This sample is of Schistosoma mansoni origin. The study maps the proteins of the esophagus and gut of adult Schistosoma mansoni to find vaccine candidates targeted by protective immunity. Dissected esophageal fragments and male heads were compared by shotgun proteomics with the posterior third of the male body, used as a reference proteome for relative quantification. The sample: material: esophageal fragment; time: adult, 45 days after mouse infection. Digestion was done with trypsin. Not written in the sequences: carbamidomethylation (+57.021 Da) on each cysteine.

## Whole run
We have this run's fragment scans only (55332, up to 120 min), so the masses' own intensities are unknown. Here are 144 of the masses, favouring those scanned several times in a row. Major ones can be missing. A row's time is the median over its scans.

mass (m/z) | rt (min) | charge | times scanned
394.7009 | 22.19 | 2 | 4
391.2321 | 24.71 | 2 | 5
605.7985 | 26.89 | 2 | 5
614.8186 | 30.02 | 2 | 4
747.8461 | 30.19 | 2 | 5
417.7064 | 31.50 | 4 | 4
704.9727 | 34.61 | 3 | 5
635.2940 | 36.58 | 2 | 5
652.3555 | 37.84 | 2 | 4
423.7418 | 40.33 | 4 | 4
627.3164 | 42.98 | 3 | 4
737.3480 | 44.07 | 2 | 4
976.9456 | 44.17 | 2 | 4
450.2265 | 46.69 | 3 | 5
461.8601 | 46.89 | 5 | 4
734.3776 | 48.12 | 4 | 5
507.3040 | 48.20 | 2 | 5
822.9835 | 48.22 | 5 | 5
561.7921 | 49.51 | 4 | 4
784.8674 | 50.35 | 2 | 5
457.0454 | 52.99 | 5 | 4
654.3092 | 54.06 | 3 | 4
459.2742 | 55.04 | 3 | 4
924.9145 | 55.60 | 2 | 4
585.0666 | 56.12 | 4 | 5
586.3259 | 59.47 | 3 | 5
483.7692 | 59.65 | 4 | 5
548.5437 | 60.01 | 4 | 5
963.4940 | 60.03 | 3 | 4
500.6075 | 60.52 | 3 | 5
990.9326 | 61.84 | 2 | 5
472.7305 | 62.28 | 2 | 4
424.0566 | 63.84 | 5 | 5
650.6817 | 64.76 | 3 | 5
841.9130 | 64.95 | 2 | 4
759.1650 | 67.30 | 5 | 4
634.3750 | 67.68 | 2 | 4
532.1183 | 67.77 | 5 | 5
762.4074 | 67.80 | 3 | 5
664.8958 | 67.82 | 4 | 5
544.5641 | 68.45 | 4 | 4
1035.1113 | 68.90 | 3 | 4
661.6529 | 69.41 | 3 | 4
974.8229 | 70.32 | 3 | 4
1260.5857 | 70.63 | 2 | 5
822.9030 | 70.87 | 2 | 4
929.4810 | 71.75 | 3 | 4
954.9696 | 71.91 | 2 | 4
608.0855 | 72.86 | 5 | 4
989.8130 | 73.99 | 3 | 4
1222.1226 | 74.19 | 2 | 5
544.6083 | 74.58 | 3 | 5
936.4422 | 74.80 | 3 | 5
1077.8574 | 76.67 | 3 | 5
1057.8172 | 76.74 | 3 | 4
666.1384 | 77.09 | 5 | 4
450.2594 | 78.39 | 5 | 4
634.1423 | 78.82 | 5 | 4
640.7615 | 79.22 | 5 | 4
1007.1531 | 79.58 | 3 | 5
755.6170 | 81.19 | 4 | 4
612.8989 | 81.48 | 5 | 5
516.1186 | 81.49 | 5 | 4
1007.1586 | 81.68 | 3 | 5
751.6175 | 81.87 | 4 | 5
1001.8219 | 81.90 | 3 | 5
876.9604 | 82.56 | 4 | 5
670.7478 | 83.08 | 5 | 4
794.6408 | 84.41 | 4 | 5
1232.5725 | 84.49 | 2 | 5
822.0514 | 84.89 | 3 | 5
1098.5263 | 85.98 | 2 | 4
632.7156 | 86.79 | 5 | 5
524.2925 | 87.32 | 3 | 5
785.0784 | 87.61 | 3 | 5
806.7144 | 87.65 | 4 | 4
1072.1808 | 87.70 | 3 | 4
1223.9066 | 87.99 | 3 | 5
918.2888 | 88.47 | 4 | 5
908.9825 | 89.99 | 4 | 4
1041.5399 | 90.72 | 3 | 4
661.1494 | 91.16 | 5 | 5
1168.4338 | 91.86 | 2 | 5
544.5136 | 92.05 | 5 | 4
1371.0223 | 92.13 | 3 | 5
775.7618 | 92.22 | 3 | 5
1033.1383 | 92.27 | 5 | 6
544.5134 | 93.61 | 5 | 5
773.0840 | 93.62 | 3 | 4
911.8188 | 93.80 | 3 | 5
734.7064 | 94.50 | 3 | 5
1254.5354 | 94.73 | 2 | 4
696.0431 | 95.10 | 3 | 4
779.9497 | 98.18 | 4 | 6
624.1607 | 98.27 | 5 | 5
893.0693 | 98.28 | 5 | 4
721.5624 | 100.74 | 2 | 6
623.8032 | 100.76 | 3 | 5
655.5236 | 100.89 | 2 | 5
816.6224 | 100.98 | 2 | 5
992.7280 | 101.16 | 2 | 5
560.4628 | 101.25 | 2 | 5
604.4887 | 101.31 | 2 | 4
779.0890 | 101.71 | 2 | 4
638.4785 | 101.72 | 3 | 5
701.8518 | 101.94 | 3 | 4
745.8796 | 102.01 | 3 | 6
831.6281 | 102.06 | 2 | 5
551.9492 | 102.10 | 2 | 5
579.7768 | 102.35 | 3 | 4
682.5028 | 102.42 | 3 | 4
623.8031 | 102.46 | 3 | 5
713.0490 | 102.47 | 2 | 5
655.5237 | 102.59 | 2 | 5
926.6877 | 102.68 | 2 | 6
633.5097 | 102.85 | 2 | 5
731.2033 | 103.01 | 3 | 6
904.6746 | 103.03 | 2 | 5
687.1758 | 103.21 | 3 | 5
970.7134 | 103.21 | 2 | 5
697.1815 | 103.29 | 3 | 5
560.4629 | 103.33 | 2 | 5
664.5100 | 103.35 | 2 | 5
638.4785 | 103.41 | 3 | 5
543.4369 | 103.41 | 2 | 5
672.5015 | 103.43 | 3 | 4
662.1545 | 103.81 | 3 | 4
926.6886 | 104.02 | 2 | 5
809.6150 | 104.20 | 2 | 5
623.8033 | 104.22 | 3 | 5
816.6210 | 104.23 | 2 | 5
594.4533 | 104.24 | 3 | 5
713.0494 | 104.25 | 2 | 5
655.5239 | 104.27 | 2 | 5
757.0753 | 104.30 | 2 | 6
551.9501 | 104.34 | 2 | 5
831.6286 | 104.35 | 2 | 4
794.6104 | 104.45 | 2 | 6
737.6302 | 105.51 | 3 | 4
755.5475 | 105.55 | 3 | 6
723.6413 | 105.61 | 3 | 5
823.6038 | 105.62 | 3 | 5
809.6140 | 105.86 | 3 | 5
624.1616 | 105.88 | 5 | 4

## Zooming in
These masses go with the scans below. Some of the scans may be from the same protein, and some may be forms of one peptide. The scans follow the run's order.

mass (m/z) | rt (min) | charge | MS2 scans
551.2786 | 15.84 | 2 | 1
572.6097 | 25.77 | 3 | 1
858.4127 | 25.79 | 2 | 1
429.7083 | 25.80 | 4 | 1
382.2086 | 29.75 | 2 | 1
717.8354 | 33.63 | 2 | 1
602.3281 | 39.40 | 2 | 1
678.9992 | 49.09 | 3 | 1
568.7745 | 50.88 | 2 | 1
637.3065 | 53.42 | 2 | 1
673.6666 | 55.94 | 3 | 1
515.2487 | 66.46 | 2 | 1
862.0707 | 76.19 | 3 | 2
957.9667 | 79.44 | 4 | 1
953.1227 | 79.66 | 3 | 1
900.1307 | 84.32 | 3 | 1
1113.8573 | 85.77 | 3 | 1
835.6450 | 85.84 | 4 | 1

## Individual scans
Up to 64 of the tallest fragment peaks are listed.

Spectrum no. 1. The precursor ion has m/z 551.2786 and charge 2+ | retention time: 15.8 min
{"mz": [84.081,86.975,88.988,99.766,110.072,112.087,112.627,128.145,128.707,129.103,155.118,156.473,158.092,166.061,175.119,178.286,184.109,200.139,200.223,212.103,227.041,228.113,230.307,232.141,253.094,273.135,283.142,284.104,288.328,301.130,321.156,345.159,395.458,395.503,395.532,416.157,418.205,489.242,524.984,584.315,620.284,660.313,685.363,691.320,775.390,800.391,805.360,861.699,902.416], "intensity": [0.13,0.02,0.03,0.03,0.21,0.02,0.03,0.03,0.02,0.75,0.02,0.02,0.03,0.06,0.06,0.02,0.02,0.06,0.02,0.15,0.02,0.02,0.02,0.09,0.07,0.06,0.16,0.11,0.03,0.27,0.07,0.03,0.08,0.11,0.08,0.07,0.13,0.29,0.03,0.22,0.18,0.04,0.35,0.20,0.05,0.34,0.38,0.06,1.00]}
Interpreted peaks:
y1 +R: 175.12
y2 +G: 232.14
y4 +GE: 418.21
y5 +A: 489.24
y6 +M: 620.28
y7 +A: 691.32
y8 +N: 805.36
y9 +P: 902.42
b2 +AK: 200.14
y1-NH3: 158.09
internal PNA: 283.14
imm(K-NH3): 84.08
imm(R-NH3): 112.09
Top hit: AKPNAMAGEGR
Assignment confidence: secure
Runners-up: n/a
Probably co-isolated: YHDTPPSQR, 2+, precursor 550.76. Ions: b2 301.13, b3 416.16, y5 584.32, y6 685.36, y7 800.39

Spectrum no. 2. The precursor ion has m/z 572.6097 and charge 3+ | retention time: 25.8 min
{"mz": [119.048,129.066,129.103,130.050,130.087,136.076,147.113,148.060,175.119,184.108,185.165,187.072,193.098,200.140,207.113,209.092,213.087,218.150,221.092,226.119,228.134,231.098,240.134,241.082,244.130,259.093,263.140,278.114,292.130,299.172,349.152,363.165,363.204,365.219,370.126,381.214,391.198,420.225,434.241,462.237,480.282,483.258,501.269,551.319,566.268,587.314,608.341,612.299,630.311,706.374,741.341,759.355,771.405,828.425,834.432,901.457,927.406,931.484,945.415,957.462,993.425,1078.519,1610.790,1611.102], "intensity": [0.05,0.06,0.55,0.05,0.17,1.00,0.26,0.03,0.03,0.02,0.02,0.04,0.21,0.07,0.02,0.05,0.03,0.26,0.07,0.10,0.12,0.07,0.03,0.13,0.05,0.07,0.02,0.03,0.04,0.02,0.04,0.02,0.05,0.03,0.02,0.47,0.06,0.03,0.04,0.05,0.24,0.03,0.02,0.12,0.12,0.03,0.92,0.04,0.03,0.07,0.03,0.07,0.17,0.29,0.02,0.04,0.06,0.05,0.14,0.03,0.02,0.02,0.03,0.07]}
Interpreted peaks:
y1 +K: 147.11
y2 +A: 218.15
y3 +Y: 381.21
y4 +V: 480.28
y5 +A: 551.32
y6 +G: 608.34
y7 +Y: 771.41
y8 +G: 828.43
y9 +E: 957.46
b2 +DK: 244.13
b4 +KE: 501.27
b5 +E: 630.31
b6 +E: 759.36
b8 +EG: 945.42
y1-H2O: 129.10
y1-NH3: 130.09
y2-H2O: 200.14
y3-H2O: 363.20
b2-H2O: 226.12
b4-H2O: 483.26
b5-H2O: 612.30
b6-H2O: 741.34
b8-H2O: 927.41
internal GA: 129.07
internal EG: 187.07
internal GY-CO: 193.10
internal GY: 221.09
internal GAV: 228.13
internal EE-CO: 231.10
internal EE-H2O: 241.08
internal EE: 259.09
internal VY: 263.14
internal GYG: 278.11
internal YGA: 292.13
internal GYGA: 349.15
internal YGAV: 391.20
imm(Y): 136.08
Top hit: DKKEEEEGYGAVYAK
Assignment confidence: secure
Runners-up: n/a

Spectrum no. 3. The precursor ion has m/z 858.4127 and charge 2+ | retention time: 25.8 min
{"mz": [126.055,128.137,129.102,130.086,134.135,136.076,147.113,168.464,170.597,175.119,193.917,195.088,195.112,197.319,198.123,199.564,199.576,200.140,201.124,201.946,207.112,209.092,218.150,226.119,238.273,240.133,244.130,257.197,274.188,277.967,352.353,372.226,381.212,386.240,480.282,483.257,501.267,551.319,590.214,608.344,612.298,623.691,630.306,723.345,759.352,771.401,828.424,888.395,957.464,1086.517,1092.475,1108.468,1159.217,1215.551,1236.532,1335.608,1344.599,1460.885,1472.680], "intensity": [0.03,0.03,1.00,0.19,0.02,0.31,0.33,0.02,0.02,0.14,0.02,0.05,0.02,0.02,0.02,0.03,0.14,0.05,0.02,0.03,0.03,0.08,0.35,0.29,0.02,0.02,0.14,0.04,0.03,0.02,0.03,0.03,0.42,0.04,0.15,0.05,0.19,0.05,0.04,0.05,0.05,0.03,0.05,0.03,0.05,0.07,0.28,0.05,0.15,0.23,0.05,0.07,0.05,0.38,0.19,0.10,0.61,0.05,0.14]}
Same neutral mass as scan 2, in a different charge state and at about the same time. Shared peaks include scan 2's y2, y3, y4, y5, y6, y7, y8 and y9.
Interpreted peaks:
y1 +K: 147.11
y2 +A: 218.15
y3 +Y: 381.21
y4 +V: 480.28
y5 +A: 551.32
y6 +G: 608.34
y7 +Y: 771.40
y8 +G: 828.42
y9 +E: 957.46
y10 +E: 1086.52
y11 +E: 1215.55
y12 +E: 1344.60
y13 +K: 1472.68
b2 +DK: 244.13
b3 +K: 372.23
b4 +E: 501.27
b5 +E: 630.31
b6 +E: 759.35
b7 +E: 888.40
b9 +GY: 1108.47
b11 +GA: 1236.53
b12 +V: 1335.61
y1-H2O: 129.10
y1-NH3: 130.09
y2-H2O: 200.14
y2-NH3: 201.12
b2-H2O: 226.12
b4-H2O: 483.26
b5-H2O: 612.30
internal KK: 257.20
internal KKE: 386.24
imm(Y): 136.08
Top hit: DKKEEEEGYGAVYAK
Assignment confidence: secure
Runners-up: n/a

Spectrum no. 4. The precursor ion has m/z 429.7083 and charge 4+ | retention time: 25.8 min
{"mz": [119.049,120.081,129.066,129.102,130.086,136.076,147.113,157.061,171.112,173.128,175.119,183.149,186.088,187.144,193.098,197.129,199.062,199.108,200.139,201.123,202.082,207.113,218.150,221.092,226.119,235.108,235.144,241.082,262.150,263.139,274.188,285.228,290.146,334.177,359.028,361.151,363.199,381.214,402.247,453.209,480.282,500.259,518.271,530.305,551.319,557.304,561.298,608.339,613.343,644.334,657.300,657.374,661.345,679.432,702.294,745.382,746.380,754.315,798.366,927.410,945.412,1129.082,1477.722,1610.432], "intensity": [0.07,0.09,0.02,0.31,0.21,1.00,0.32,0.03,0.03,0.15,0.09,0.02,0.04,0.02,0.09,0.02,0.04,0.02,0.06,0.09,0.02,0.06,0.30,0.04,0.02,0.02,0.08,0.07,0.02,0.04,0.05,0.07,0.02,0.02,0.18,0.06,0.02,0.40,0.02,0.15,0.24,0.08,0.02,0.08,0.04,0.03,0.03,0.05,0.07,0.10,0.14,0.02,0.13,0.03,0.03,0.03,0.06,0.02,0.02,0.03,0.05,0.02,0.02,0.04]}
Same neutral mass as scan 2, in a different charge state and at about the same time. Recurring here: scan 2's b8, y1, y2, y3, y4, y5 and y6.
Interpreted peaks:
y1 +K: 147.11
y2 +A: 218.15
y3 +Y: 381.21
y4 +V: 480.28
y5 +A: 551.32
y6 +G: 608.34
b8: 945.41
y1-H2O: 129.10
y1-NH3: 130.09
y2-H2O: 200.14
y2-NH3: 201.12
b2-H2O: 226.12
b8-H2O: 927.41
internal GA: 129.07
internal AV: 171.11
internal GY-CO: 193.10
internal YA-CO: 207.11
internal GY: 221.09
internal YA: 235.11
internal VY-CO: 235.14
internal VY: 263.14
internal AVY: 334.18
imm(Y): 136.08
Top hit: DKKEEEEGYGAVYAK
Assignment confidence: secure
Runners-up: n/a

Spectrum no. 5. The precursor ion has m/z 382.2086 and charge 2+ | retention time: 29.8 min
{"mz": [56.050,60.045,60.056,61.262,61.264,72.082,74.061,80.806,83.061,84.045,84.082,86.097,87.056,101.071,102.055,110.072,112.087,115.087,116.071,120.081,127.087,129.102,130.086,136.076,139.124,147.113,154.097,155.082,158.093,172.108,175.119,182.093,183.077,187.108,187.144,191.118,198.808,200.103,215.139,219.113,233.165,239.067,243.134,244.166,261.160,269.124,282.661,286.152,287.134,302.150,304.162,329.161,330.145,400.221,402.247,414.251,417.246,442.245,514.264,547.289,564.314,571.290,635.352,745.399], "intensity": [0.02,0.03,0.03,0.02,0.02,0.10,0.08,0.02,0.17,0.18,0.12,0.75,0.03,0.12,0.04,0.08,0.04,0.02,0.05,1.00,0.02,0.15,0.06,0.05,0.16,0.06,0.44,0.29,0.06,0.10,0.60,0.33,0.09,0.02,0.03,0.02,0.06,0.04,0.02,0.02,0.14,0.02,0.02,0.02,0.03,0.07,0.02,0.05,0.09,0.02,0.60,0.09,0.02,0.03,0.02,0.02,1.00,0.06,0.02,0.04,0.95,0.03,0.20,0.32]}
Interpreted peaks:
y1 +R: 175.12
y5: 564.31
y5^2: 282.66
y6 +A: 635.35
b2 +QA: 200.10
b3 +S: 287.13
y1-NH3: 158.09
y5-NH3: 547.29
b2-H2O: 182.09
b2-NH3: 183.08
b3-H2O: 269.12
b6-H2O: 571.29
a1: 101.07
a2: 172.11
imm(S): 60.05
imm(Q-NH3): 84.05
imm(K-NH3): 84.08
imm(R-NH3): 112.09
Top hit: QASSSKR
Assignment confidence: probable
Runners-up: n/a

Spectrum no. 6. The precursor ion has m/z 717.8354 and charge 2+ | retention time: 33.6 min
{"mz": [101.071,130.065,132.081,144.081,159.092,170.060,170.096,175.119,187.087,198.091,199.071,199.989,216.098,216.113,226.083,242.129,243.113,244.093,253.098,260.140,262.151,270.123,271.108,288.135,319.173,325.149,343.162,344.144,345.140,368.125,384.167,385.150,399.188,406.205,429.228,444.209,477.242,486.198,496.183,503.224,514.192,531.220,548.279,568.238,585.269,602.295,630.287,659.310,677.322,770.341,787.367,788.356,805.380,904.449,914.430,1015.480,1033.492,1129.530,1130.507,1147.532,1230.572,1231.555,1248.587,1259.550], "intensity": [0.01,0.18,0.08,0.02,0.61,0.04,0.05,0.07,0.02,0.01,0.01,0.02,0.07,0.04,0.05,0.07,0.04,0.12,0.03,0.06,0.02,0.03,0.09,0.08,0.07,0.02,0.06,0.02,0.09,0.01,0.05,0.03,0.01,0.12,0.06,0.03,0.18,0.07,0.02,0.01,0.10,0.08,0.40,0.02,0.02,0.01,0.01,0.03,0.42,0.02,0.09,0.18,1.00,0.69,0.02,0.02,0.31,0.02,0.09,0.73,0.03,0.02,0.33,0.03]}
Interpreted peaks:
y1 +R: 175.12
y2 +S: 262.15
y3 +G: 319.17
y4 +S: 406.21
y5 +A: 477.24
y6 +A: 548.28
y7 +E: 677.32
y8 +Q: 805.38
y9 +V: 904.45
y10 +E: 1033.49
y11 +N: 1147.53
y12 +T: 1248.59
b2 +WT: 288.14
b4 +NE: 531.22
b5 +V: 630.29
y7-H2O: 659.31
y8-H2O: 787.37
y8-NH3: 788.36
y10-H2O: 1015.48
y11-H2O: 1129.53
y11-NH3: 1130.51
y12-H2O: 1230.57
y12-NH3: 1231.56
b2-H2O: 270.12
b3-H2O: 384.17
b3-NH3: 385.15
b4-NH3: 514.19
a2: 260.14
a4: 503.22
a5: 602.30
internal TN: 216.10
internal NE-H2O: 226.08
internal NE: 244.09
internal NEV-H2O: 325.15
internal NEV: 343.16
internal TNE: 345.14
internal TNEV: 444.21
imm(Q): 101.07
imm(W): 159.09
Top hit: WTNEVQEAASGSR
Assignment confidence: secure
Runners-up: n/a

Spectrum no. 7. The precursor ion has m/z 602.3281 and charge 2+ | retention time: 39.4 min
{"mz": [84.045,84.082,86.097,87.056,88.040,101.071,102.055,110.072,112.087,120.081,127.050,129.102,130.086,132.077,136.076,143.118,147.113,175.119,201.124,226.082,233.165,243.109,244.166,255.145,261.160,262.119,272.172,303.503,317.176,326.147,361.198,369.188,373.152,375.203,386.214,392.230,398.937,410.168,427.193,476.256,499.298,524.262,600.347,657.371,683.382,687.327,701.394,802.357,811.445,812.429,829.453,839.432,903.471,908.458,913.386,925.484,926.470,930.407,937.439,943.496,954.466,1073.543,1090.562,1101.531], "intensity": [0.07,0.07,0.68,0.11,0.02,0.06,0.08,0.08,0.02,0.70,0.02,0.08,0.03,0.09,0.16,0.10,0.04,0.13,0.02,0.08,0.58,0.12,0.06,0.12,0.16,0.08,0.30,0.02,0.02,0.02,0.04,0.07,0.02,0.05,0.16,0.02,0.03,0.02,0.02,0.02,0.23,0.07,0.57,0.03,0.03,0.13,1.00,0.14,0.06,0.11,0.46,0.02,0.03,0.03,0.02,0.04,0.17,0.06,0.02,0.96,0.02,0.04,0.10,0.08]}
Interpreted peaks:
y1 +R: 175.12
y2 +P: 272.17
y3 +N: 386.21
y4 +L: 499.30
y5 +T: 600.35
y6 +T: 701.39
y7 +Q: 829.45
y8 +N: 943.50
y9 +F: 1090.56
b2 +LF: 261.16
b3 +N: 375.20
y2-NH3: 255.15
y3-NH3: 369.19
y6-H2O: 683.38
y7-H2O: 811.45
y7-NH3: 812.43
y8-H2O: 925.48
y8-NH3: 926.47
y9-NH3: 1073.54
a2: 233.17
internal NQ: 243.11
internal FN: 262.12
imm(Q-NH3): 84.05
imm(L/I): 86.10
imm(N): 87.06
imm(Q): 101.07
imm(R-NH3): 112.09
imm(F): 120.08
Top hit: LFNQTTLNPR
Assignment confidence: secure
Runners-up: n/a

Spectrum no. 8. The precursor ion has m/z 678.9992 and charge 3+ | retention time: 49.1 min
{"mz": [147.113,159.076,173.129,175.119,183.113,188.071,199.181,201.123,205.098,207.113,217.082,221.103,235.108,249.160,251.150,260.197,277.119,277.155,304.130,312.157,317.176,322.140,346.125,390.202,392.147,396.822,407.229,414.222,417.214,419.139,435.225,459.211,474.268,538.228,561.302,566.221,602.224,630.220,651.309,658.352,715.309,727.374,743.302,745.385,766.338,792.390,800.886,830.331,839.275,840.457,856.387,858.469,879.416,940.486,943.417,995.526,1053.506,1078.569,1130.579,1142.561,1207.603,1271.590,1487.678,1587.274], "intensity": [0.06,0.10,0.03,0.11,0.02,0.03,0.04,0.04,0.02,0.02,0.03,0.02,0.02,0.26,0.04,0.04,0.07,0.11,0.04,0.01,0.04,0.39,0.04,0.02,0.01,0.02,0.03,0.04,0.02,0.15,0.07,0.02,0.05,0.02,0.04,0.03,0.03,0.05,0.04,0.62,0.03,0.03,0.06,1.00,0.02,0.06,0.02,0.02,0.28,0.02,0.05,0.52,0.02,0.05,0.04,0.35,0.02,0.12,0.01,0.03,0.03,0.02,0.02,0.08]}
Interpreted peaks:
y1 +R: 175.12
y4 +GLE: 474.27
y5 +S: 561.30
y6 +P: 658.35
y7 +S: 745.39
y8 +L: 858.47
y9 +H: 995.53
y10 +M[Oxidation]: 1142.56
y13 +SEE: 1487.68
y14^2 +L: 800.89
b2 +SA: 159.08
b3 +Y: 322.14
b4 +L: 435.23
y7-H2O: 727.37
y8-H2O: 840.46
y10-CH4SO: 1078.57
y11-CH4SO: 1207.60
b3-H2O: 304.13
b4-H2O: 417.21
a4: 407.23
internal LS-CO: 173.13
internal LS-H2O: 183.11
internal LS: 201.12
internal AY-CO: 207.11
internal SE: 217.08
internal AY: 235.11
internal YL-CO: 249.16
internal HL: 251.15
internal YL: 277.16
internal SEE: 346.13
internal LSEE: 459.21
Top hit: SAYLLSEEM[Oxidation]HLSPSGLER
Assignment confidence: secure
Runners-up: n/a

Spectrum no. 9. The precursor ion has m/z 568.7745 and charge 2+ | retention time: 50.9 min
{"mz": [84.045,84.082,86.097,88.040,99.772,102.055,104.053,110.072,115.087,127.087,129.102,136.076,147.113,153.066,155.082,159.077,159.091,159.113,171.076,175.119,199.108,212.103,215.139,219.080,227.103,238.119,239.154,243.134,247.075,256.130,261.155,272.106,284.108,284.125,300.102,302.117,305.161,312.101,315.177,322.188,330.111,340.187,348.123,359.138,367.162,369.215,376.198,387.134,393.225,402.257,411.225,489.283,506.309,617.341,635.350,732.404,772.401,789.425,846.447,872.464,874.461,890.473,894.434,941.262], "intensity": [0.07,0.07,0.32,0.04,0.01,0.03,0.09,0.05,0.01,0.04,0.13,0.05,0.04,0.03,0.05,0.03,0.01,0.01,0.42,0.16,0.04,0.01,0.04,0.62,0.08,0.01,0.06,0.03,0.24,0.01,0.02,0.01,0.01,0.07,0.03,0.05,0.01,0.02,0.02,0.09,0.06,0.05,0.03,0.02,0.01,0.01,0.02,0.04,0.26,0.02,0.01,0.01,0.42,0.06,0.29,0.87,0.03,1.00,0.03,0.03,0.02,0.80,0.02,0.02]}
Interpreted peaks:
y1 +R: 175.12
y2 +F: 322.19
y3 +A: 393.23
y4 +I: 506.31
y5 +E: 635.35
y6 +P: 732.40
y7 +G: 789.43
y8 +T: 890.47
b2 +DM: 247.08
b3 +T: 348.12
y2-NH3: 305.16
y3-NH3: 376.20
y4-NH3: 489.28
y5-H2O: 617.34
y7-NH3: 772.40
y8-H2O: 872.46
b3-H2O: 330.11
b4-H2O: 387.13
a1: 88.04
a2: 219.08
internal GP-CO: 127.09
internal GP: 155.08
internal TG: 159.08
internal PE-CO: 199.11
internal EI-CO: 215.14
internal PE: 227.10
internal TGP-H2O: 238.12
internal EI: 243.13
internal TGP: 256.13
internal GPE: 284.13
internal PEI: 340.19
internal PEIA: 411.23
imm(E-H2O): 84.05
imm(L/I): 86.10
imm(E): 102.06
imm(M): 104.05
Top hit: DMTGPEIAFR
Assignment confidence: secure
Runners-up: n/a

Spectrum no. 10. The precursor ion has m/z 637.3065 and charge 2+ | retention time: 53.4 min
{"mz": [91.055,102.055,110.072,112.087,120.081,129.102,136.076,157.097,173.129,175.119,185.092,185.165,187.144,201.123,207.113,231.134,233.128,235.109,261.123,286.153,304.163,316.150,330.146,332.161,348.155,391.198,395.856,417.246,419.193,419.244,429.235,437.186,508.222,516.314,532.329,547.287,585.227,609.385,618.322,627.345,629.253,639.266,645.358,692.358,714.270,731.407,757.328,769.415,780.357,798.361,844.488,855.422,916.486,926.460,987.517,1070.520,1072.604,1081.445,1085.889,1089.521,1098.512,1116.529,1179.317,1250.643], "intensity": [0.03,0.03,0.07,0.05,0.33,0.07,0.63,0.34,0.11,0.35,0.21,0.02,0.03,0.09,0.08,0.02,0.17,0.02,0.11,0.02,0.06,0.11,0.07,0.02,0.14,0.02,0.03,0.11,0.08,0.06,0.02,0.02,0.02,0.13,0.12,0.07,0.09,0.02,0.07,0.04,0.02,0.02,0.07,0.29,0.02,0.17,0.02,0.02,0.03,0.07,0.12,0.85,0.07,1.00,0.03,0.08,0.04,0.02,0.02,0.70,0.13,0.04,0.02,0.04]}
Interpreted peaks:
y1 +R: 175.12
y3 +MI: 419.24
y4 +L: 532.33
y5 +C: 692.36
y6 +Y: 855.42
y7 +A: 926.46
y8 +Y: 1089.52
b2 +SP: 185.09
b3 +Y: 348.16
b4 +A: 419.19
b3-H2O: 330.15
a2: 157.10
a4: 391.20
internal YA-CO: 207.11
internal PY-CO: 233.13
internal YA: 235.11
internal PY: 261.12
internal PYA: 332.16
internal YCL: 437.19
internal AYCL: 508.22
imm(R-NH3): 112.09
imm(Y): 136.08
Top hit: SPYAYCLMIR
Assignment confidence: secure
Runners-up: n/a

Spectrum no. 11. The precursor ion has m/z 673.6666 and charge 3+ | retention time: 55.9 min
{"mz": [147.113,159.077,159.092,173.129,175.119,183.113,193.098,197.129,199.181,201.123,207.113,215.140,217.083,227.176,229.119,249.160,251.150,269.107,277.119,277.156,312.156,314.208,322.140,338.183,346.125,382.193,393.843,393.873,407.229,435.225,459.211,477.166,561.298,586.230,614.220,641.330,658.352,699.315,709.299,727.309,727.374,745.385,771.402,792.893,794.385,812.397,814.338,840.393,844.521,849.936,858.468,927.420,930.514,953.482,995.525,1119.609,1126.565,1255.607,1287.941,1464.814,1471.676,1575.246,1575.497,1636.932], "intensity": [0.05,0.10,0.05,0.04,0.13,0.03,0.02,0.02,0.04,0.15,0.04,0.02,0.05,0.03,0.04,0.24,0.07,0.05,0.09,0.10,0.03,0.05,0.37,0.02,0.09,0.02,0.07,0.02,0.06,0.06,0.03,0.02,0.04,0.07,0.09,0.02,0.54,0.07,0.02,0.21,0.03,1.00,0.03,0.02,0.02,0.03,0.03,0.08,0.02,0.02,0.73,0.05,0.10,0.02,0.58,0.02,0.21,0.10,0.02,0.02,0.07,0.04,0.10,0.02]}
Against scan 8, this peptide measures about 16.00 Da lighter. The peaks in common include scan 8's b3, b4, y1, y5, y6, y7, y8 and y9. Shifted by that mass, divided by the ion's charge: that scan's y10 to 1126.57, y13 to 1471.68, y14^2 to 792.89.
Interpreted peaks:
y1 +R: 175.12
y5: 561.30
y6 +P: 658.35
y7 +S: 745.39
y8 +L: 858.47
y9 +H: 995.53
y10 +M: 1126.57
y11 +E: 1255.61
y13 +SE: 1471.68
y14^2 +L: 792.89
b2 +SA: 159.08
b3 +Y: 322.14
b4 +L: 435.23
y6-NH3: 641.33
y7-H2O: 727.37
a4: 407.23
internal LS-CO: 173.13
internal LS-H2O: 183.11
internal LL-CO: 199.18
internal LS: 201.12
internal SE: 217.08
internal LL: 227.18
internal YL-CO: 249.16
internal HL: 251.15
internal MH: 269.11
internal YL: 277.16
internal LLS: 314.21
internal HLS: 338.18
internal SEE: 346.13
internal MHL: 382.19
internal LSEE: 459.21
internal SEEM: 477.17
Top hit: SAYLLSEEMHLSPSGLER
Assignment confidence: secure
Runners-up: n/a

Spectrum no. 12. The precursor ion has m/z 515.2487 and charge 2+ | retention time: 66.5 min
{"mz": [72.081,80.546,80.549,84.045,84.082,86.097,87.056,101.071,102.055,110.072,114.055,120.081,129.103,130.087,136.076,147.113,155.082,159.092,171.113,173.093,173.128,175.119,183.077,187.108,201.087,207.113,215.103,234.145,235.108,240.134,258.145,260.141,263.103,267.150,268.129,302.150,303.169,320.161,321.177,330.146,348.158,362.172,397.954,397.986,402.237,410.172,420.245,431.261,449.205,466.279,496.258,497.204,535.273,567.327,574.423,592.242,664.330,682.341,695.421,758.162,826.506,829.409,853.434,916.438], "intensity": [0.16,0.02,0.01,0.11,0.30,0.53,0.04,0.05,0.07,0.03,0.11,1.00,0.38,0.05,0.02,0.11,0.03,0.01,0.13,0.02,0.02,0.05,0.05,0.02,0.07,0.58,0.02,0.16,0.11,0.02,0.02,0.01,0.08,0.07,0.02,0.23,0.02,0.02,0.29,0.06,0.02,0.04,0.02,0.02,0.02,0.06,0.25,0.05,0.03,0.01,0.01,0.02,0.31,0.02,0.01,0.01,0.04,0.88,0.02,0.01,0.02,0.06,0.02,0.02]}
Interpreted peaks:
y1 +K: 147.11
y2 +S: 234.15
y3 +S: 321.18
y4 +V: 420.25
y5 +D: 535.27
y6 +F: 682.34
y7 +F: 829.41
y8 +S: 916.44
b1 +[Acetyl]-A: 114.06
b2 +S: 201.09
b3 +F: 348.16
y1-H2O: 129.10
y1-NH3: 130.09
y3-H2O: 303.17
y4-H2O: 402.24
y6-H2O: 664.33
b2-H2O: 183.08
b3-H2O: 330.15
b5-H2O: 592.24
a2: 173.09
a3: 320.16
internal VS: 187.11
internal SF-CO: 207.11
internal DV: 215.10
internal SF: 235.11
internal FD: 263.10
internal FDV: 362.17
internal FFD: 410.17
internal FDVS: 449.21
internal SFFD: 497.20
imm(V): 72.08
imm(K-NH3): 84.08
imm(F): 120.08
Top hit: [Acetyl]-ASFFDVSSK
Assignment confidence: secure
Runners-up: n/a

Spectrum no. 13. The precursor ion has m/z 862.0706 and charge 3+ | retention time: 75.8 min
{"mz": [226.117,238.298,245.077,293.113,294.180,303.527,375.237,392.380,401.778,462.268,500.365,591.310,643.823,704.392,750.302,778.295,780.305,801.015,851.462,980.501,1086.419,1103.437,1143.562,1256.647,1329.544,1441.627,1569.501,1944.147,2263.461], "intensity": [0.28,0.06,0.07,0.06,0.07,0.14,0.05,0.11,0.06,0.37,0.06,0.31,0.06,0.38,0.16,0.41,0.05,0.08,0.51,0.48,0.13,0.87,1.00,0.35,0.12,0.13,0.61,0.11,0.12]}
Interpreted peaks:
y3 +SLR: 375.24
y4 +S: 462.27
y5 +E: 591.31
y6 +L: 704.39
y7 +F: 851.46
y8 +E: 980.50
y9 +Y: 1143.56
y10 +L: 1256.65
b7: 778.30
b10 +PNN: 1103.44
b13 +PQL: 1441.63
b10-NH3: 1086.42
a7: 750.30
internal PQ: 226.12
internal DE: 245.08
internal YE: 293.11
Top hit: [Gln->pyro-Glu]-QLDEDGHPNNPQLYEFLESSLR
Assignment confidence: probable
Runners-up: n/a

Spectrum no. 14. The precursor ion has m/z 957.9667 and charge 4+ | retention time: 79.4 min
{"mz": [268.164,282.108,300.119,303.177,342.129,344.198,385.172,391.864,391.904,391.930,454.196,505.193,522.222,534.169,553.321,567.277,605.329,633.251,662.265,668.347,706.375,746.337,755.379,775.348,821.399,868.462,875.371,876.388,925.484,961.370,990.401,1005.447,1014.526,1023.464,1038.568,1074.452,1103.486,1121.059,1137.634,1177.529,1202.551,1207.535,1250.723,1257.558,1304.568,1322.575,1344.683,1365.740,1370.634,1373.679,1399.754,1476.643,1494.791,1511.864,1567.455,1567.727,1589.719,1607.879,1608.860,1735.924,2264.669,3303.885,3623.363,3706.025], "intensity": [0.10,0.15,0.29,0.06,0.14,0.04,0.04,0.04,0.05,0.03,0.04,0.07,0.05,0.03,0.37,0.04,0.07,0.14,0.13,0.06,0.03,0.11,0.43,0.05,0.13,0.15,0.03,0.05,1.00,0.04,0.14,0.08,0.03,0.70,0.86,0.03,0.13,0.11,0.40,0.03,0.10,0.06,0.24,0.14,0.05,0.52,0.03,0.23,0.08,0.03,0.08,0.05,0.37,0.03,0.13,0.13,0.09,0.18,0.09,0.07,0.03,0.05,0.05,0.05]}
Interpreted peaks:
y2 +QR: 303.18
y4 +HI: 553.32
y5 +D: 668.35
y6 +S: 755.38
y7 +I: 868.46
y8 +G: 925.48
y9 +L: 1038.57
y10 +V: 1137.63
y11 +L: 1250.72
y12 +D: 1365.74
y13 +E: 1494.79
y14 +L: 1607.88
y15 +Q: 1735.92
y17^2 +EY: 1014.53
b5: 605.33
b6 +T: 706.38
b7 +D: 821.40
b9 +SD: 1023.46
b11 +PS: 1207.54
b12 +D: 1322.58
b14 +PG: 1476.64
b15 +L: 1589.72
b3-H2O: 344.20
b9-H2O: 1005.45
b10-NH3: 1103.49
b12-H2O: 1304.57
internal PGL: 268.16
internal SDP-H2O: 282.11
internal SDP: 300.12
internal PDE: 342.13
internal PSDPG: 454.20
internal PDEY: 505.19
internal PSDPGL: 567.28
internal PDEYQ: 633.25
internal PDEYQL: 746.34
Top hit: FTIKDTDSDPSDPGLPDEYQLEDLVLGISDHIQR
Assignment confidence: secure
Runners-up: n/a

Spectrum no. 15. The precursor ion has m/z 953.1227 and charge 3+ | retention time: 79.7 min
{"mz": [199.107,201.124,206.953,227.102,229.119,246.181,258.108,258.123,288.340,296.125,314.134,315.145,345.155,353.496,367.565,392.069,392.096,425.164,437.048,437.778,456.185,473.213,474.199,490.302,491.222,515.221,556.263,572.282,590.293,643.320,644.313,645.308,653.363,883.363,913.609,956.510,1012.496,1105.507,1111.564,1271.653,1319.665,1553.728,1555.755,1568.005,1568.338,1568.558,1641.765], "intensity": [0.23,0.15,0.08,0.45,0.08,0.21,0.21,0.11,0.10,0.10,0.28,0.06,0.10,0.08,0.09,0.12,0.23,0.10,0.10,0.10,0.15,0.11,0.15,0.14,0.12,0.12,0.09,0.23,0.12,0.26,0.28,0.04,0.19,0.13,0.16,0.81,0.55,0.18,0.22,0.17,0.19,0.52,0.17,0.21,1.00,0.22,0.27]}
Interpreted peaks:
y2 +VK: 246.18
y4 +ML: 490.30
y5 +Y: 653.36
y8 +EET: 1012.50
y9 +V: 1111.56
y13: 1553.73
b4: 491.22
b5 +V: 590.29
b4-H2O: 473.21
b4-NH3: 474.20
b5-H2O: 572.28
b6-H2O: 643.32
internal SPE: 314.13
internal AWQE: 515.22
Top hit: QNFTVAWQELSPESEVEETYMLVK
Assignment confidence: probable
Runners-up: n/a

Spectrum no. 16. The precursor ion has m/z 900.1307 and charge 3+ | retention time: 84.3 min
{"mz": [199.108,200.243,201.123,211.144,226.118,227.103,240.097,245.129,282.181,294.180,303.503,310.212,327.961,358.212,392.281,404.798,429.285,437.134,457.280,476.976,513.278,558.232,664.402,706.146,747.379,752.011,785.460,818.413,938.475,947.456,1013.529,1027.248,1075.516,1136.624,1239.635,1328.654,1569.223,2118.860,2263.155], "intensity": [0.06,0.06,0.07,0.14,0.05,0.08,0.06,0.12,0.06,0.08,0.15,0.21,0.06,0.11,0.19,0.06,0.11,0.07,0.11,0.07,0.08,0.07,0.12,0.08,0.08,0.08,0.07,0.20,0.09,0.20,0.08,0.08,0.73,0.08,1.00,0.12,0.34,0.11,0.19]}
Interpreted peaks:
y2 +FK: 294.18
y6: 664.40
y9 +FSD: 1013.53
y11 +PE: 1239.64
b4: 513.28
b6 +SF: 747.38
b7 +A: 818.41
b8 +E: 947.46
b9 +Q: 1075.52
b12-H2O: 1328.65
internal PE-CO: 199.11
internal SI: 201.12
internal IP: 211.14
internal PE: 227.10
Top hit: RIQDSFAEQLASIPEFSDLGSIFK
Assignment confidence: probable
Runners-up: n/a

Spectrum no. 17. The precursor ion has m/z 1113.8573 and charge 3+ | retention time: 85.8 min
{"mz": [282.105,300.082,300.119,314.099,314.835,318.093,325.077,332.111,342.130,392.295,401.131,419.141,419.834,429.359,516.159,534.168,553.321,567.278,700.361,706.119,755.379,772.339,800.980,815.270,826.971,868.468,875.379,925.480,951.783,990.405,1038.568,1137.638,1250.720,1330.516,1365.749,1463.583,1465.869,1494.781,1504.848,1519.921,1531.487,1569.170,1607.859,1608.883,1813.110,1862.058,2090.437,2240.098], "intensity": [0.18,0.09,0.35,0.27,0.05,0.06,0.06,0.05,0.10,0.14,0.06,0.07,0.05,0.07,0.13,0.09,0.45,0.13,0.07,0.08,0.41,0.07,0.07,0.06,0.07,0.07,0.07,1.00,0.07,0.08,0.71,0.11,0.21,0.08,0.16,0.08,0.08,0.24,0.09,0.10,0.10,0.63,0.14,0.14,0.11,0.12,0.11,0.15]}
Relative to scan 14, the neutral mass is about 489.29 Da lighter. The peaks in common include that scan's y6, y7, y8, y9, y10, y11, y12 and y13. Moved by the same mass: scan 14's b7 to 332.11 (b3 here), b9 to 534.17 (b5 here).
Interpreted peaks:
y4: 553.32
y6 +SD: 755.38
y7 +I: 868.47
y8 +G: 925.48
y9 +L: 1038.57
y10 +V: 1137.64
y11 +L: 1250.72
y12 +D: 1365.75
y13 +E: 1494.78
b3 +DTD: 332.11
b4 +S: 419.14
b5 +D: 534.17
b3-H2O: 314.10
b4-H2O: 401.13
b5-H2O: 516.16
b8-H2O: 815.27
internal DSD-H2O: 300.08
internal SDP: 300.12
internal DSD: 318.09
internal PDE: 342.13
internal PSDPGL: 567.28
Top hit: DTDSDPSDPGLPDEYQLEDLVLGISDHIQR
Assignment confidence: probable
Runners-up: n/a

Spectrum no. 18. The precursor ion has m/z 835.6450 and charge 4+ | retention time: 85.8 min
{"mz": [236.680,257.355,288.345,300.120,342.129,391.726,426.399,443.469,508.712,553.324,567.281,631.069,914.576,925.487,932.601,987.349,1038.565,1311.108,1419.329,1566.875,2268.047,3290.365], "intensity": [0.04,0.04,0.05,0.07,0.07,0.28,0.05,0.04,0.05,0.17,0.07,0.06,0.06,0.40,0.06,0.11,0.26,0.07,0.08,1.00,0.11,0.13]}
Same neutral mass as scan 17, at another charge and at about the same time. Recurring here: scan 17's y4, y8 and y9.
Interpreted peaks:
y4: 553.32
y8: 925.49
y9 +L: 1038.57
b10: 987.35
internal SDP: 300.12
internal PDE: 342.13
internal PSDPGL: 567.28
Top hit: DTDSDPSDPGLPDEYQLEDLVLGISDHIQR
Assignment confidence: uncertain
Runners-up: n/a

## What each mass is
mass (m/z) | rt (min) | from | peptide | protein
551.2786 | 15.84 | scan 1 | AKPNAMAGEGR | Coatomer subunit gamma (G4V6J3)
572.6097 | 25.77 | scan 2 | DKKEEEEGYGAVYAK | Coatomer subunit gamma (G4V6J3)
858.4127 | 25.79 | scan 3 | DKKEEEEGYGAVYAK | Coatomer subunit gamma (G4V6J3)
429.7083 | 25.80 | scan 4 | DKKEEEEGYGAVYAK | Coatomer subunit gamma (G4V6J3)
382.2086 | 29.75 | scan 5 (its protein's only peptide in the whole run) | QASSSKR | Tyrosine kinase (A0A3Q0KMP3) (rests on one peptide)
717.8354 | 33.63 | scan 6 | WTNEVQEAASGSR | Coatomer subunit gamma (G4V6J3)
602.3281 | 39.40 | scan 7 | LFNQTTLNPR | Coatomer subunit gamma (G4V6J3)
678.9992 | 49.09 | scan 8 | SAYLLSEEM[Oxidation]HLSPSGLER | Coatomer subunit gamma (G4V6J3)
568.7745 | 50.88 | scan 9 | DMTGPEIAFR | Coatomer subunit gamma (G4V6J3)
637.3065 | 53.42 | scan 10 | SPYAYCLMIR | Coatomer subunit gamma (G4V6J3)
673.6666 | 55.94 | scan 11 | SAYLLSEEMHLSPSGLER | Coatomer subunit gamma (G4V6J3)
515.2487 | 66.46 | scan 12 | [Acetyl]-ASFFDVSSK | Coatomer subunit gamma (G4V6J3)
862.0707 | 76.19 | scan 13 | [Gln->pyro-Glu]-QLDEDGHPNNPQLYEFLESSLR | Coatomer subunit gamma (G4V6J3)
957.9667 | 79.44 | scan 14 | FTIKDTDSDPSDPGLPDEYQLEDLVLGISDHIQR | Coatomer subunit gamma (G4V6J3)
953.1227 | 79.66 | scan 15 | QNFTVAWQELSPESEVEETYMLVK | Coatomer subunit gamma (G4V6J3)
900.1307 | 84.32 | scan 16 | RIQDSFAEQLASIPEFSDLGSIFK | Coatomer subunit gamma (G4V6J3)
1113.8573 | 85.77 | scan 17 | DTDSDPSDPGLPDEYQLEDLVLGISDHIQR | Coatomer subunit gamma (G4V6J3)
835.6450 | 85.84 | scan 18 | DTDSDPSDPGLPDEYQLEDLVLGISDHIQR (uncertain) | Coatomer subunit gamma (G4V6J3), if the peptide is right

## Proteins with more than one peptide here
- Scans 1, 2, 3, 4, 6, 7, 8, 9, 10, 11, 12, 13, 14, 15, 16 and 17: 13 peptides of Coatomer subunit gamma (G4V6J3). These scans cover residues 2-10, 13-27, 39-48, 118-127, 183-195, 231-240, 245-266, 550-567, 613-623, 635-658, 756-789 and 793-816 of its 908 residues. Scan 18 may belong here too.